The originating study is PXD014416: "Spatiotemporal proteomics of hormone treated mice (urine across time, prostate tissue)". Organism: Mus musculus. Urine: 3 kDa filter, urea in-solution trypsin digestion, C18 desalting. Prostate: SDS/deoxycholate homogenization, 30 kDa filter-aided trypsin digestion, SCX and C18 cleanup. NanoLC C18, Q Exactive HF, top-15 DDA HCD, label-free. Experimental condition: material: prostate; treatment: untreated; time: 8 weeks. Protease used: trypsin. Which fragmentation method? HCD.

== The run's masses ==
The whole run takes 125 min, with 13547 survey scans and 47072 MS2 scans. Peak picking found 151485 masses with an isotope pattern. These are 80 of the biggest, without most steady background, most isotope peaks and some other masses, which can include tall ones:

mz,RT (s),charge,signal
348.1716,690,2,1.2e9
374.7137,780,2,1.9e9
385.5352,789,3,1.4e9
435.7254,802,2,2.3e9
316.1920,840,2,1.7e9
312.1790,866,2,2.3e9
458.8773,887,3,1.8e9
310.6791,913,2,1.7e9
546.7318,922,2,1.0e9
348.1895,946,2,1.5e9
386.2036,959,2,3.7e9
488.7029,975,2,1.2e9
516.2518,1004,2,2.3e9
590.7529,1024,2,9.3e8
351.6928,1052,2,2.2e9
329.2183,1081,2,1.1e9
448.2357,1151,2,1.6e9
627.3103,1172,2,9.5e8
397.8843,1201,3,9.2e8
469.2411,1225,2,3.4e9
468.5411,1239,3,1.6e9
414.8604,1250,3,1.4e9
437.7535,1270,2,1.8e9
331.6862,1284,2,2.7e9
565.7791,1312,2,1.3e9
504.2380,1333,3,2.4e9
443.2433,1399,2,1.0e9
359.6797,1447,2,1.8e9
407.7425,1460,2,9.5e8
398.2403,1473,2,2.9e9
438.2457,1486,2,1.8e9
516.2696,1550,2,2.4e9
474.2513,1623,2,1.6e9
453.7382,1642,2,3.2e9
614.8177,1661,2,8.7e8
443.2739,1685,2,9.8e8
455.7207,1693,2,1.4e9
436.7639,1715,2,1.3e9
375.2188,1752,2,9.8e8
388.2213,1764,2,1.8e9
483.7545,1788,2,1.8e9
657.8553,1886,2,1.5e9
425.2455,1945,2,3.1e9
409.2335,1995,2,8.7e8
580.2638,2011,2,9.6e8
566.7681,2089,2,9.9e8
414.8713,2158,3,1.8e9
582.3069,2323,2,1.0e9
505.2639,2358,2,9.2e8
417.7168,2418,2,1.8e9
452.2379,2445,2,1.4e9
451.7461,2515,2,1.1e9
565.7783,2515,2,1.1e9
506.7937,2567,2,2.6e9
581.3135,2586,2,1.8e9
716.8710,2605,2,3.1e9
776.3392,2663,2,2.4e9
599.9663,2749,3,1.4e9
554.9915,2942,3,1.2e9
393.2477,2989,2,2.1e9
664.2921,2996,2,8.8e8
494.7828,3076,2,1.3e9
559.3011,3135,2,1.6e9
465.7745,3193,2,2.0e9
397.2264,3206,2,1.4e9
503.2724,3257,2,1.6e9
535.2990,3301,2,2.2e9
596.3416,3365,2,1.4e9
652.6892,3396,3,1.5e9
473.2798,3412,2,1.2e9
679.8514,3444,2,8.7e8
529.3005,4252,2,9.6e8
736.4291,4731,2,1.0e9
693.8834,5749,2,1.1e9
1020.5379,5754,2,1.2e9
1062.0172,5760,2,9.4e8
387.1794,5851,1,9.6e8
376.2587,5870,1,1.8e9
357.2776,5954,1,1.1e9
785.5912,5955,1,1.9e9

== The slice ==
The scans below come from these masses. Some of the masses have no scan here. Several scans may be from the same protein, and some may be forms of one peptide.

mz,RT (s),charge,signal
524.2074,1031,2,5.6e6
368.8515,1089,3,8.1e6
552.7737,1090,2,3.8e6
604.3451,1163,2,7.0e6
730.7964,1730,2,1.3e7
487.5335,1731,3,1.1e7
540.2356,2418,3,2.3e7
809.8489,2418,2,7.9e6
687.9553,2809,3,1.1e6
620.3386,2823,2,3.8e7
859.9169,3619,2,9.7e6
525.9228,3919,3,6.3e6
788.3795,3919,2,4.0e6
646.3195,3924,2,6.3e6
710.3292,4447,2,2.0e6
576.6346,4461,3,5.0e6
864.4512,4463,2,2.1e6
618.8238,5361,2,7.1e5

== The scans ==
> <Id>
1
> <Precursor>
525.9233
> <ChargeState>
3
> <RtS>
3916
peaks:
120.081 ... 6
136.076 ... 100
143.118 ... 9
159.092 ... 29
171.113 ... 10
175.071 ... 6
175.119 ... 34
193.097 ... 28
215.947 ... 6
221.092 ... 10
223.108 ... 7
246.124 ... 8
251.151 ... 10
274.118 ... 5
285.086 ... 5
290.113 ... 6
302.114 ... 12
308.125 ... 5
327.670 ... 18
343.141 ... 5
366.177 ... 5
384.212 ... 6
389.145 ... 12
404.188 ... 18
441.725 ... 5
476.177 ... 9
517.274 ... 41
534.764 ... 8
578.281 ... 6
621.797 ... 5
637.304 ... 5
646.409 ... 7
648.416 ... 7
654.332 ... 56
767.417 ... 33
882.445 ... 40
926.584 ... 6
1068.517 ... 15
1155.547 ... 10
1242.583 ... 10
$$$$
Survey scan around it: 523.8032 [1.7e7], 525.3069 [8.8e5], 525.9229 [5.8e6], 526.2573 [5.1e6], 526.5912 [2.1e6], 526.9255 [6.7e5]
Candidate sequences: {"LGYSSWDIHLNDR": "almost certain, 99%"}
Source protein: Scavenger receptor cysteine-rich domain-containing protein DMBT1 (Cdcp3, A0A1L1SUH6)
Annotated peaks: imm(Y) at 136.076, y5 at 654.332, y4 at 517.274, y7 at 882.445, y1 at 175.119, y6 at 767.417, imm(W) at 159.092, internal GY-CO at 193.097, y3 at 404.188, y5++ at 327.670, y8 at 1068.517, internal SWD at 389.145, internal WD at 302.114, internal IH at 251.151, y10 at 1242.583, internal GY at 221.092, y9 at 1155.547, b2 at 171.113, a2 at 143.118, internal SSWD at 476.177, y8++ at 534.764, internal SW-CO at 246.124, y6++ at 384.212, y9++ at 578.281, internal SS at 175.071, internal GYS-H2O at 290.113, internal DIH at 366.177, y10++ at 621.797, y7++ at 441.725, internal SW at 274.118, internal GYS at 308.125, y5-NH3 at 637.304

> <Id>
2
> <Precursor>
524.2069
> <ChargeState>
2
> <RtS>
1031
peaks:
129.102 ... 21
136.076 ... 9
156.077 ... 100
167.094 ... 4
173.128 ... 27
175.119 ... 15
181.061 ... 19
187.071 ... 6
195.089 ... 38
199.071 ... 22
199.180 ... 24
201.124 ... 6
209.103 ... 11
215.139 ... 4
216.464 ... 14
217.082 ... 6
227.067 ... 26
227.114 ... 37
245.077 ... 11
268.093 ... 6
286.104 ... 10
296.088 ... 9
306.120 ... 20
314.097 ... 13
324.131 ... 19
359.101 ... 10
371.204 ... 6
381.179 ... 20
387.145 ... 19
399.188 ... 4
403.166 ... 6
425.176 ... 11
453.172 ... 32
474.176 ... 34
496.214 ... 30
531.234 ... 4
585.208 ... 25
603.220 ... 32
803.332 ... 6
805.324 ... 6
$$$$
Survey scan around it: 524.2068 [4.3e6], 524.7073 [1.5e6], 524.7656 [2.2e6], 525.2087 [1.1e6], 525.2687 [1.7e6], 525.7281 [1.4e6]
Candidate sequences: {"EDSLESC(cam)AH": "almost certain, 99%"}
Source protein: Scavenger receptor cysteine-rich domain-containing protein DMBT1 (Cdcp3, A0A1L1SUH6)
Annotated peaks: y1 at 156.077, y2 at 227.114, y4 at 474.176, y5 at 603.220, internal SL-CO at 173.128, b2-H2O at 227.067, y5-H2O at 585.208, y3 at 387.145, b3-H2O at 314.097, b2 at 245.077, y2-H2O at 209.103, internal SL at 201.124, y7 at 803.332, a2 at 217.082

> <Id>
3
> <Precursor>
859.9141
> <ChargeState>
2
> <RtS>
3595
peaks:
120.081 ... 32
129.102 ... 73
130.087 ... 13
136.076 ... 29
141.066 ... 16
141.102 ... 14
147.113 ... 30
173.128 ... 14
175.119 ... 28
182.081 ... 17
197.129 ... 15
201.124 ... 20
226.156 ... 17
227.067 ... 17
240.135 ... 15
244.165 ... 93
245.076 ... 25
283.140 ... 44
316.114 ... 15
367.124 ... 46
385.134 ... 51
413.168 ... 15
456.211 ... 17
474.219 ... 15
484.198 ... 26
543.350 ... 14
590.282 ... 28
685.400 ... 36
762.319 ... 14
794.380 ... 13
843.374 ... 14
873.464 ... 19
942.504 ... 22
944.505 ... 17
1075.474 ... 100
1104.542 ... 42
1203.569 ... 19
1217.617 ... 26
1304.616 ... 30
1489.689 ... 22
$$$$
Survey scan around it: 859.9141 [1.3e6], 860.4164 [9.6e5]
Candidate sequences: {"EDASVIC(cam)AGSADSLVPK": "almost certain, 99%"}
Source protein: Scavenger receptor cysteine-rich domain-containing protein DMBT1 (Cdcp3, A0A1L1SUH6)
Annotated peaks: y2 at 244.165, y1-H2O at 129.102, b4-H2O at 385.134, y11 at 1104.542, y1 at 147.113, y12 at 1217.617, b2 at 245.076, y9 at 873.464, b2-H2O at 227.067, y10 at 944.505, y2-H2O at 226.156, b3 at 316.114, y5 at 543.350, y1-NH3 at 130.087

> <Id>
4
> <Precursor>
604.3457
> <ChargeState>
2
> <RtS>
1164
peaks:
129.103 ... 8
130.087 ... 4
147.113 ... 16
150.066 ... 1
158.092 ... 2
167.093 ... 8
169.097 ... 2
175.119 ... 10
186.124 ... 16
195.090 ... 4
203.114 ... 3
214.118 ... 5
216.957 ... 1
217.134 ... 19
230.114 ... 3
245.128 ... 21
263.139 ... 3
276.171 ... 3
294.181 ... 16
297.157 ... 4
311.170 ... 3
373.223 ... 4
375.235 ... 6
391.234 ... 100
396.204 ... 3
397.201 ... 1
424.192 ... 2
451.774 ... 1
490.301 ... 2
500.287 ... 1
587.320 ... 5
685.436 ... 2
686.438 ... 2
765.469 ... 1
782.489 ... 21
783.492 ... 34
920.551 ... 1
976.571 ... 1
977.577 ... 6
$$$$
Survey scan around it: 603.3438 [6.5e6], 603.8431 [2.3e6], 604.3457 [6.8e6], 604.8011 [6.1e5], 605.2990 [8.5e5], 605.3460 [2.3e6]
Candidate sequences: {"TQGHPAQVIVR as its M+2 isotope": "more likely than not, 75%"}
Source protein: Scavenger receptor cysteine-rich domain-containing protein DMBT1 (Cdcp3, A0A1L1SUH6), if the peptide is right
Annotated peaks: y7 13C at 783.492, y7 at 782.489, y1 at 175.119, y9 13C at 977.577, b2 at 230.114, b4 at 424.192, y6 13C at 686.438, y6 at 685.436, y1-NH3 at 158.092, y9 at 976.571, y7-NH3 at 765.469

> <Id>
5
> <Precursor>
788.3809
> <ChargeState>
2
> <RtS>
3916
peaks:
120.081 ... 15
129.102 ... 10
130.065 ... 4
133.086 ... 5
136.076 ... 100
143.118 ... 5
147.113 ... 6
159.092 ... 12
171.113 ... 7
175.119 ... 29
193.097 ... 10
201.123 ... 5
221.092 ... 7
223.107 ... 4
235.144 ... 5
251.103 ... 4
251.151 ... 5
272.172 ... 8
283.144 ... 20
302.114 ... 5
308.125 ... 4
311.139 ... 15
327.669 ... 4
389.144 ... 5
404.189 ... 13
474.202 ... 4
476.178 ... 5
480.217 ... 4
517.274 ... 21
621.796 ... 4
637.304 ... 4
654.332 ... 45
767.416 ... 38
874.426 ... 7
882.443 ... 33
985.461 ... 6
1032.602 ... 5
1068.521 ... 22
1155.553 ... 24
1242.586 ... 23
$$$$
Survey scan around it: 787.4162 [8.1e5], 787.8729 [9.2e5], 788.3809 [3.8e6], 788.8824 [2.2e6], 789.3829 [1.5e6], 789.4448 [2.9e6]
Same neutral mass as scan 1, in a different charge state and at about the same time. Shared peaks include that scan's y4, y5, y6, y7, y8, y9, y10 and y10++.
Candidate sequences: {"LGYSSWDIHLNDR": "almost certain, 99%"}
Source protein: Scavenger receptor cysteine-rich domain-containing protein DMBT1 (Cdcp3, A0A1L1SUH6)
Annotated peaks: imm(Y) at 136.076, y5 at 654.332, y6 at 767.416, y7 at 882.443, y1 at 175.119, y9 at 1155.553, y10 at 1242.586, y8 at 1068.521, y4 at 517.274, y3 at 404.189, imm(W) at 159.092, internal GY-CO at 193.097, b2 at 171.113, internal GY at 221.092, internal SSWD at 476.178, internal IH at 251.151, internal WD at 302.114, a2 at 143.118, internal SWD at 389.144, internal GYS at 308.125, y10++ at 621.796, y5-NH3 at 637.304, internal HLND at 480.217, internal YS at 251.103, internal YS-CO at 223.107

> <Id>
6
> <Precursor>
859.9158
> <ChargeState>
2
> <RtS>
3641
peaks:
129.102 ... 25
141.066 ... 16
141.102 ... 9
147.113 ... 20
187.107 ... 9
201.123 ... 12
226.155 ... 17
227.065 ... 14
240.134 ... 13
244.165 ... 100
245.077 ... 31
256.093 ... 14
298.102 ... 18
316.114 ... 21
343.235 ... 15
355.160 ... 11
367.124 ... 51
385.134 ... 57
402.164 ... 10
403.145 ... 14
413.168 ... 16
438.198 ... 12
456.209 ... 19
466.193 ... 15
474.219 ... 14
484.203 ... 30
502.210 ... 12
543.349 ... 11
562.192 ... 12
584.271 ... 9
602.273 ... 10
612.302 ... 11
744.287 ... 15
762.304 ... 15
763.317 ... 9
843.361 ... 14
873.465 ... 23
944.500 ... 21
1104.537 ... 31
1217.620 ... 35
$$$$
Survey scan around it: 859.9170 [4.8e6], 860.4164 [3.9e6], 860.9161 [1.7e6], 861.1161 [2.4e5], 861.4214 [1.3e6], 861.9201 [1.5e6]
The same precursor as scan 3. Shared peaks include scan 3's b3, y1, y2, y5, y9, y10, y11 and y12.
Candidate sequences: {"EDASVIC(cam)AGSADSLVPK": "almost certain, 99%"}
Source protein: Scavenger receptor cysteine-rich domain-containing protein DMBT1 (Cdcp3, A0A1L1SUH6)
Annotated peaks: y2 at 244.165, b4-H2O at 385.134, y12 at 1217.620, b2 at 245.077, y11 at 1104.537, b5-H2O at 484.203, y1-H2O at 129.102, y9 at 873.465, y10 at 944.500, b3 at 316.114, y1 at 147.113, b3-H2O at 298.102, y2-H2O at 226.155, y3 at 343.235, b4 at 403.145, b2-H2O at 227.065, a5 at 474.219, b5 at 502.210, internal SL at 201.123, y5 at 543.349, internal SV at 187.107

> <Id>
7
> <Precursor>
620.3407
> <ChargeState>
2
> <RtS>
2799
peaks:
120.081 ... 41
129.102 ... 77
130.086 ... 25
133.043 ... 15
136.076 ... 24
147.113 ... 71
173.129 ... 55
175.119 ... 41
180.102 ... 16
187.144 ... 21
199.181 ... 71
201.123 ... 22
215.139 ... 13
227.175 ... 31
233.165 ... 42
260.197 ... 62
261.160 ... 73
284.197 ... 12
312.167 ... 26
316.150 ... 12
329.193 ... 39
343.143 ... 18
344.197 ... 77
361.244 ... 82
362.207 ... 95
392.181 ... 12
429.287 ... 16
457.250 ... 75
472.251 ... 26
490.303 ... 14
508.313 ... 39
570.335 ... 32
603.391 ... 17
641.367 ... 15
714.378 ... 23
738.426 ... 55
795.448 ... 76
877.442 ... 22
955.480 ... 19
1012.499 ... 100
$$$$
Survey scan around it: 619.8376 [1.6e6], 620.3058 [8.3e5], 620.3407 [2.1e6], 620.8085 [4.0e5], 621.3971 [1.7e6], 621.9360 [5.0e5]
Candidate sequences: {"LLGC(cam)GPALGAPGR as its M+1 isotope": "almost certain, 99%"}
Source protein: Scavenger receptor cysteine-rich domain-containing protein DMBT1 (Cdcp3, A0A1L1SUH6)
Annotated peaks: y11 at 1012.499, y9 at 795.448, y5 at 457.250, a2 at 199.181, y8 at 738.426, y1 at 175.119, y3 at 329.193, y6 at 570.335, b2 at 227.175, y3-NH3 at 312.167, y10 at 955.480, imm(C(cam)) at 133.043, y7 at 641.367, b3 at 284.197

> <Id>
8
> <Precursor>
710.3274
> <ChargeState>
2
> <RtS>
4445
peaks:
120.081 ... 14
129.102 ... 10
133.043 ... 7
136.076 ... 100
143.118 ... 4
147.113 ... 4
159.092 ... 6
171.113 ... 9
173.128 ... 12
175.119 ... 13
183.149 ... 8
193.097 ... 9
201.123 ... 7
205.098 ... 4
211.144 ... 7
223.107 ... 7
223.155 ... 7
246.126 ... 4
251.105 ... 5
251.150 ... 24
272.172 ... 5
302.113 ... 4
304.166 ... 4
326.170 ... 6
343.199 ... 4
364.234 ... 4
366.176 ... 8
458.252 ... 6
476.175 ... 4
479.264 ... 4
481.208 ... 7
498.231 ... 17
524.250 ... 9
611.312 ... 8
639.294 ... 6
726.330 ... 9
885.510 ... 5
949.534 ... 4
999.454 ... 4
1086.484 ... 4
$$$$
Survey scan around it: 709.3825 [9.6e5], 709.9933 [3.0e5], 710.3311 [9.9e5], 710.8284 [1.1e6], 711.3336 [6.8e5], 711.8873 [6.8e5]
Against scan 5, the neutral mass is about 156.11 Da lighter. Shared peaks include that scan's b2. Moved by the same mass: that scan's y5 to 498.231 (y4 here), y6 to 611.312 (y5 here), y9 to 999.454 (y8 here), y10 to 1086.484 (y9 here).
Candidate sequences: {"LGYSSWDIHLND": "almost certain, 99%"}
Source protein: Scavenger receptor cysteine-rich domain-containing protein DMBT1 (Cdcp3, A0A1L1SUH6)
Annotated peaks: imm(Y) at 136.076, internal IH at 251.150, y4 at 498.231, b2 at 171.113, internal DIH at 366.176, y5 at 611.312, internal IH-CO at 223.155, y4-NH3 at 481.208, imm(W) at 159.092, internal IHL at 364.234, a2 at 143.118, internal SSWD at 476.175, y8 at 999.454, internal WD at 302.113, y9 at 1086.484, internal DIHL at 479.264

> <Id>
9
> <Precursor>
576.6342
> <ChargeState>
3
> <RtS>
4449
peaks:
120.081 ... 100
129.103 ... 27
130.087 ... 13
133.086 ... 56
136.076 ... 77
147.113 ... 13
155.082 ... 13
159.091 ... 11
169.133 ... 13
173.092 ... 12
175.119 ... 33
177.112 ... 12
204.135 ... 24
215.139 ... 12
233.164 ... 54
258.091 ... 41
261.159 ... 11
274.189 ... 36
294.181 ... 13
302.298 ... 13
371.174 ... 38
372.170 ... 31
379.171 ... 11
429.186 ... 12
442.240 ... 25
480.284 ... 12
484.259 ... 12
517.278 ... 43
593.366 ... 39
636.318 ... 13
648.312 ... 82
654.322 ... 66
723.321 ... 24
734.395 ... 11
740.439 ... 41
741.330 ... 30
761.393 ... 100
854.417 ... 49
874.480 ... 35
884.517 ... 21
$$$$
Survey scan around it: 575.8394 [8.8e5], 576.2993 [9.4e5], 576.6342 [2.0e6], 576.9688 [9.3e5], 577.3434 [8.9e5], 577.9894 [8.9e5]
Candidate sequences: {"SHFGPGTGLILMNEVR": "almost certain, 99%"}
Source protein: Scavenger receptor cysteine-rich domain-containing protein DMBT1 (Cdcp3, A0A1L1SUH6)
Annotated peaks: y6 at 761.393, imm(F) at 120.081, y5 at 648.312, b13-H2O++ at 654.322, b9 at 854.417, y4 at 517.278, b8++ at 371.174, y2 at 274.189, y7 at 874.480, y1 at 175.119, b3 at 372.170, b8 at 741.330, b8-H2O at 723.321, internal GP at 155.082, b10++ at 484.259, b4 at 429.186

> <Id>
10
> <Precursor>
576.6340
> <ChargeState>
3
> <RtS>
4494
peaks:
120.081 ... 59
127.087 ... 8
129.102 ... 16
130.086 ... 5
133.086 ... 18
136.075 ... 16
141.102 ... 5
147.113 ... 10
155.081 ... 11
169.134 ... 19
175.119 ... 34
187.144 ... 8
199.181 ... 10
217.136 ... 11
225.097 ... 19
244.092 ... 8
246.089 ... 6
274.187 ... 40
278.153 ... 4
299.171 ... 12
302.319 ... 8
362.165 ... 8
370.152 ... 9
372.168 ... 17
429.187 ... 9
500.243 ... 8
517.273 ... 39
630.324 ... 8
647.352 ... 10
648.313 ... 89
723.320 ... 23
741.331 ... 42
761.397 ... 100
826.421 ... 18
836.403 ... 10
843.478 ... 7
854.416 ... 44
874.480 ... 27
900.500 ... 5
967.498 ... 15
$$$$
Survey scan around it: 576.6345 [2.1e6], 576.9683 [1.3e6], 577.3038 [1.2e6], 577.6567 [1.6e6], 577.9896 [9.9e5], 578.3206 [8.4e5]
The same precursor as scan 9. The peaks in common include that scan's b8, b9, y1, y2, y4, y5, y6 and y7.
Candidate sequences: {"SHFGPGTGLILMNEVR": "almost certain, 99%"}
Source protein: Scavenger receptor cysteine-rich domain-containing protein DMBT1 (Cdcp3, A0A1L1SUH6)
Annotated peaks: y6 at 761.397, y5 at 648.313, imm(F) at 120.081, b9 at 854.416, b8 at 741.331, y2 at 274.187, y4 at 517.273, y1 at 175.119, y7 at 874.480, b8-H2O at 723.320, b2 at 225.097, a9 at 826.421, b3 at 372.168, b10 at 967.498, internal GP at 155.081, b9-H2O at 836.403, b4 at 429.187, b8-H2O++ at 362.165, y4-NH3 at 500.243, internal GP-CO at 127.087, internal NE at 244.092, internal MN at 246.089

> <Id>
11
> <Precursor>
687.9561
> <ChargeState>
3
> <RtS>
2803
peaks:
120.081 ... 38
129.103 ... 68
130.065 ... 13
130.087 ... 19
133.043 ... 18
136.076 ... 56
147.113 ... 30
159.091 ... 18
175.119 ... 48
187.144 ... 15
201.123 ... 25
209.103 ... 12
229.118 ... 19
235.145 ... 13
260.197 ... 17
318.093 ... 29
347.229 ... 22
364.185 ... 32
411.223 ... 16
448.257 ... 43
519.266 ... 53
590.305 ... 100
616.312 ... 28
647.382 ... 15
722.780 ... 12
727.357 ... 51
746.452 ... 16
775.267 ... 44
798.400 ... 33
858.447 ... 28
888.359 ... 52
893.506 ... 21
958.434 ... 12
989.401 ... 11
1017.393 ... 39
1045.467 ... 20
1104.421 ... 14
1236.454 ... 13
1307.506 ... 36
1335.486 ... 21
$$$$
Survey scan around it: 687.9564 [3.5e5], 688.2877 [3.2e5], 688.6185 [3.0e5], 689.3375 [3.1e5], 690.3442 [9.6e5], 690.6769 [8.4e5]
Candidate sequences: {"C(pyrocam)SGREDSLESC(cam)AHAGWTR": "more likely than not, 65%"}
Source protein: Scavenger receptor cysteine-rich domain-containing protein DMBT1 (Cdcp3, A0A1L1SUH6), if the peptide is right
Annotated peaks: y5 at 590.305, y4 at 519.266, b8 at 888.359, y6 at 727.357, y1 at 175.119, b7 at 775.267, b9 at 1017.393, a12 at 1307.506, y7 at 798.400, y6++ at 364.185, internal SL at 201.123, b12 at 1335.486, y9 at 1045.467, imm(C(cam)) at 133.043, imm(W) at 159.091, b10 at 1104.421, internal AH at 209.103, y8 at 958.434, a9 at 989.401

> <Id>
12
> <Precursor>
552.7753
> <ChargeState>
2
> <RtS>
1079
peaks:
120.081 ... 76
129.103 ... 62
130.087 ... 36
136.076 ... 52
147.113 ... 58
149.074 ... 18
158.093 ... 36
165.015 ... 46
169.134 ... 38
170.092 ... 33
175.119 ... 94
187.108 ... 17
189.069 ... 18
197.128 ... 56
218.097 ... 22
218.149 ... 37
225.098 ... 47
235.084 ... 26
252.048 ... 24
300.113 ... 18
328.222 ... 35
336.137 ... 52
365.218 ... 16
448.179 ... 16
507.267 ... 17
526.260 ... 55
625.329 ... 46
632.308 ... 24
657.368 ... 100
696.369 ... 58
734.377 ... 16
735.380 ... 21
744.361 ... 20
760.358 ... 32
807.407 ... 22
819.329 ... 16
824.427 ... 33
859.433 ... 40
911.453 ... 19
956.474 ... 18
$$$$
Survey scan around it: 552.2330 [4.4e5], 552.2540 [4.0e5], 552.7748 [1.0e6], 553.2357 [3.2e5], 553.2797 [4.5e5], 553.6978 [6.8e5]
Candidate sequences: {"MC(cam)RPQVTGR": "highly likely, 90%"}
Source protein: Scavenger receptor cysteine-rich domain-containing protein DMBT1 (Cdcp3, A0A1L1SUH6)
Annotated peaks: y6 at 657.368, y1 at 175.119, y1-NH3 at 158.093, y8-NH3 at 956.474, b3 at 448.179

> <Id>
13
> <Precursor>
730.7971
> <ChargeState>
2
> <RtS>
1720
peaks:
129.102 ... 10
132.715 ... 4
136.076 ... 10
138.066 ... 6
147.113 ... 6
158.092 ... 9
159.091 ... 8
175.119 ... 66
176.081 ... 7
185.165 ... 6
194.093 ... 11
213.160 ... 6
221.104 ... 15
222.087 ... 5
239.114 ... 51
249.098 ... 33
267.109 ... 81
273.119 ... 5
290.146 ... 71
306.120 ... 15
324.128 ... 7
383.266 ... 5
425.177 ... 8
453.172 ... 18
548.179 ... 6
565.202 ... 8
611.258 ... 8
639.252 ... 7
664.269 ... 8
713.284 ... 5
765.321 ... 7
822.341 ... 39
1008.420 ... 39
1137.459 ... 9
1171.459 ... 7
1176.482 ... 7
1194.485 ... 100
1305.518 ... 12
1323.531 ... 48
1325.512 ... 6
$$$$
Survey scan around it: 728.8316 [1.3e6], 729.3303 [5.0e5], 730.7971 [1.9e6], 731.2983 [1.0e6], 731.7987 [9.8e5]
Candidate sequences: {"HEGEWGTVC(cam)DDR": "almost certain, 99%"}
Source protein: Scavenger receptor cysteine-rich domain-containing protein DMBT1 (Cdcp3, A0A1L1SUH6)
Annotated peaks: y10 at 1194.485, b2 at 267.109, y2 at 290.146, y1 at 175.119, a2 at 239.114, y11 at 1323.531, y7 at 822.341, y8 at 1008.420, b2-H2O at 249.098, b4 at 453.172, b3-H2O at 306.120, y11-H2O at 1305.518, y1-NH3 at 158.092, y9 at 1137.459, a4 at 425.177, a5 at 611.258, imm(W) at 159.091, y5 at 664.269, y4 at 565.202, b3 at 324.128, y6 at 765.321, b5 at 639.252, y10-H2O at 1176.482, b10 at 1171.459, y4-NH3 at 548.179, y2-NH3 at 273.119

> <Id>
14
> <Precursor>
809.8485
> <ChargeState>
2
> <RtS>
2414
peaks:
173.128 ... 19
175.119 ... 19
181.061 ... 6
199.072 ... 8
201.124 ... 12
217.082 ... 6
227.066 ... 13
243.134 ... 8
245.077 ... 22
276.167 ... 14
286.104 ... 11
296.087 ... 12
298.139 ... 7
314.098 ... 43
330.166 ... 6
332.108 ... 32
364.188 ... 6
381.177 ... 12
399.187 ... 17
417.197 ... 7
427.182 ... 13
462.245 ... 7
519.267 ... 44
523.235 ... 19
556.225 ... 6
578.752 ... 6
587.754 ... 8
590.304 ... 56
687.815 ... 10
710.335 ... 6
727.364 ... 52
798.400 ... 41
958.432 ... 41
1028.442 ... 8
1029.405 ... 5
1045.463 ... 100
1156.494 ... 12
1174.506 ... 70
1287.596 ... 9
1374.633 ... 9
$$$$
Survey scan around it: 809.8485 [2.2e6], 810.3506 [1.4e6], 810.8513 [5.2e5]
Relative to scan 2, this peptide measures about 571.28 Da heavier. Recurring here: that scan's b2. Moved by the same mass: scan 2's y1 to 727.364 (y6 here), y2 to 798.400 (y7 here), y3 to 958.432 (y8 here), y4 to 1045.463 (y9 here), y5 to 1174.506 (y10 here).
Candidate sequences: {"EDSLESC(cam)AHAGWTR": "almost certain, 99%"}
Source protein: Scavenger receptor cysteine-rich domain-containing protein DMBT1 (Cdcp3, A0A1L1SUH6)
Annotated peaks: y9 at 1045.463, y10 at 1174.506, y5 at 590.304, y6 at 727.364, y4 at 519.267, b3-H2O at 314.098, y8 at 958.432, y7 at 798.400, b3 at 332.108, b2 at 245.077, y1 at 175.119, y9++ at 523.235, internal SL-CO at 173.128, y2 at 276.167, b2-H2O at 227.066, b4-H2O at 427.182, y10-H2O at 1156.494, internal SL at 201.124, y12++ at 687.815, y11 at 1287.596, y12 at 1374.633, internal LE at 243.134, y10++ at 587.754, y9-NH3 at 1028.442, y3 at 462.245, internal SLES at 417.197, internal SLE at 330.166, b5-H2O at 556.225, a2 at 217.082, y10-H2O++ at 578.752, y6-NH3 at 710.335

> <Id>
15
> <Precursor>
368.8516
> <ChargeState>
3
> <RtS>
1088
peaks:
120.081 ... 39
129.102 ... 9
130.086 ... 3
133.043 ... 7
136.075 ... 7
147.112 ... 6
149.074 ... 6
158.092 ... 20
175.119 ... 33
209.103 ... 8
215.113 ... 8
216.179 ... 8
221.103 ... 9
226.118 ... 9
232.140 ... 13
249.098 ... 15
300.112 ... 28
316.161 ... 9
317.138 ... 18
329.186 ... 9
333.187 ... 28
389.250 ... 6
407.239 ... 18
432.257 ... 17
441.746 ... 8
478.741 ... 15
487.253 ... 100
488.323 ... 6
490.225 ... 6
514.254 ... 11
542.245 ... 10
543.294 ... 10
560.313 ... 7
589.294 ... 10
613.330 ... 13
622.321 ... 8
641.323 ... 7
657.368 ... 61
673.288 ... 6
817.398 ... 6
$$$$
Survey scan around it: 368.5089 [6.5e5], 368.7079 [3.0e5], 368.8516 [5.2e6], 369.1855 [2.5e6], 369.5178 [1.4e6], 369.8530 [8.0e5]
Candidate sequences: {"MC(cam)RPQVTGR": "almost certain, 99%"}
Source protein: Scavenger receptor cysteine-rich domain-containing protein DMBT1 (Cdcp3, A0A1L1SUH6)
Annotated peaks: y8++ at 487.253, y6 at 657.368, y1 at 175.119, y3 at 333.187, y1-NH3 at 158.092, y7++ at 407.239, internal C(cam)R at 317.138, y4 at 432.257, y8-NH3++ at 478.741, y2 at 232.140, y5-NH3 at 543.294, internal PQ at 226.118, y3-NH3 at 316.161, y6++ at 329.186, y2-NH3 at 215.113, y5 at 560.313, imm(C(cam)) at 133.043, b5 at 673.288

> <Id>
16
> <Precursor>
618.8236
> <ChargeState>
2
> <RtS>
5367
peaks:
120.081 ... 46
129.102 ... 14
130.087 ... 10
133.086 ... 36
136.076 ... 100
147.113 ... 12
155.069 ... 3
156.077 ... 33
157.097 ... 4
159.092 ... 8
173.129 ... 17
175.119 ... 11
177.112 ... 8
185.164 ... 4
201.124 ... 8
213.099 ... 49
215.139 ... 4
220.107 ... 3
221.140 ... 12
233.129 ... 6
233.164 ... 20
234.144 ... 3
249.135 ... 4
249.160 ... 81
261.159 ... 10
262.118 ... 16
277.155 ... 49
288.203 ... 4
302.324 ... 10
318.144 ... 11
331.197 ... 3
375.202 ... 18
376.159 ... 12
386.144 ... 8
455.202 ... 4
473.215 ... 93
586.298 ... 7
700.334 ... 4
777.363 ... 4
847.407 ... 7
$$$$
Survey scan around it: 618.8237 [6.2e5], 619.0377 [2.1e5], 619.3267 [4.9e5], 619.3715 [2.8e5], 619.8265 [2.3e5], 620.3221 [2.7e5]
Candidate sequences: {"YLIFNIPYGH": "almost certain, 99%"}
Source protein: Scavenger receptor cysteine-rich domain-containing protein DMBT1 (Cdcp3, A0A1L1SUH6)
Annotated peaks: imm(Y) at 136.076, y4 at 473.215, a2 at 249.160, y2 at 213.099, b2 at 277.155, imm(F) at 120.081, y1 at 156.077, internal IF-CO at 233.164, internal IFN at 375.202, internal FN at 262.118, y3 at 376.159, internal PYG at 318.144, internal IF at 261.159, y5 at 586.298, y7 at 847.407, y4-H2O at 455.202, y6 at 700.334

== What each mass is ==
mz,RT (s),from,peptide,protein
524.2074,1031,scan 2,EDSLESC(cam)AH,Cdcp3
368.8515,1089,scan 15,MC(cam)RPQVTGR,Cdcp3
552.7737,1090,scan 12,MC(cam)RPQVTGR,Cdcp3
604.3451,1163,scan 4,TQGHPAQVIVR as its M+2 isotope (uncertain),"Cdcp3, if the peptide is right"
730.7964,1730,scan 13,HEGEWGTVC(cam)DDR,Cdcp3
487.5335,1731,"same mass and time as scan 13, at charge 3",HEGEWGTVC(cam)DDR,Cdcp3
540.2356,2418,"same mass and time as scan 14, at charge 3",EDSLESC(cam)AHAGWTR,Cdcp3
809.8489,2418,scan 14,EDSLESC(cam)AHAGWTR,Cdcp3
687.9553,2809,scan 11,C(pyrocam)SGREDSLESC(cam)AHAGWTR (uncertain),"Cdcp3, if the peptide is right"
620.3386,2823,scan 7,LLGC(cam)GPALGAPGR as its M+1 isotope,Cdcp3
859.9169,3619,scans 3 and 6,EDASVIC(cam)AGSADSLVPK,Cdcp3
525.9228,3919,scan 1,LGYSSWDIHLNDR,Cdcp3
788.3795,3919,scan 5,LGYSSWDIHLNDR,Cdcp3
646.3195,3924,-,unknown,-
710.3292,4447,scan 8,LGYSSWDIHLND,Cdcp3
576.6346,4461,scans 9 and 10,SHFGPGTGLILMNEVR,Cdcp3
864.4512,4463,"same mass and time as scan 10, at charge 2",SHFGPGTGLILMNEVR,Cdcp3
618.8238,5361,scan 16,YLIFNIPYGH,Cdcp3

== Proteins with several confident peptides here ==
- Scans 1, 2, 3, 5, 6, 7, 8, 9, 10, 12, 13, 14, 15 and 16: 10 peptides of Scavenger receptor cysteine-rich domain-containing protein DMBT1 (Cdcp3, A0A1L1SUH6). These scans cover residues 2323-2334, 2346-2374, 2379-2392, 2399-2415 and 2439-2470 of its 2696 residues. Scans 4 and 11 may belong here too.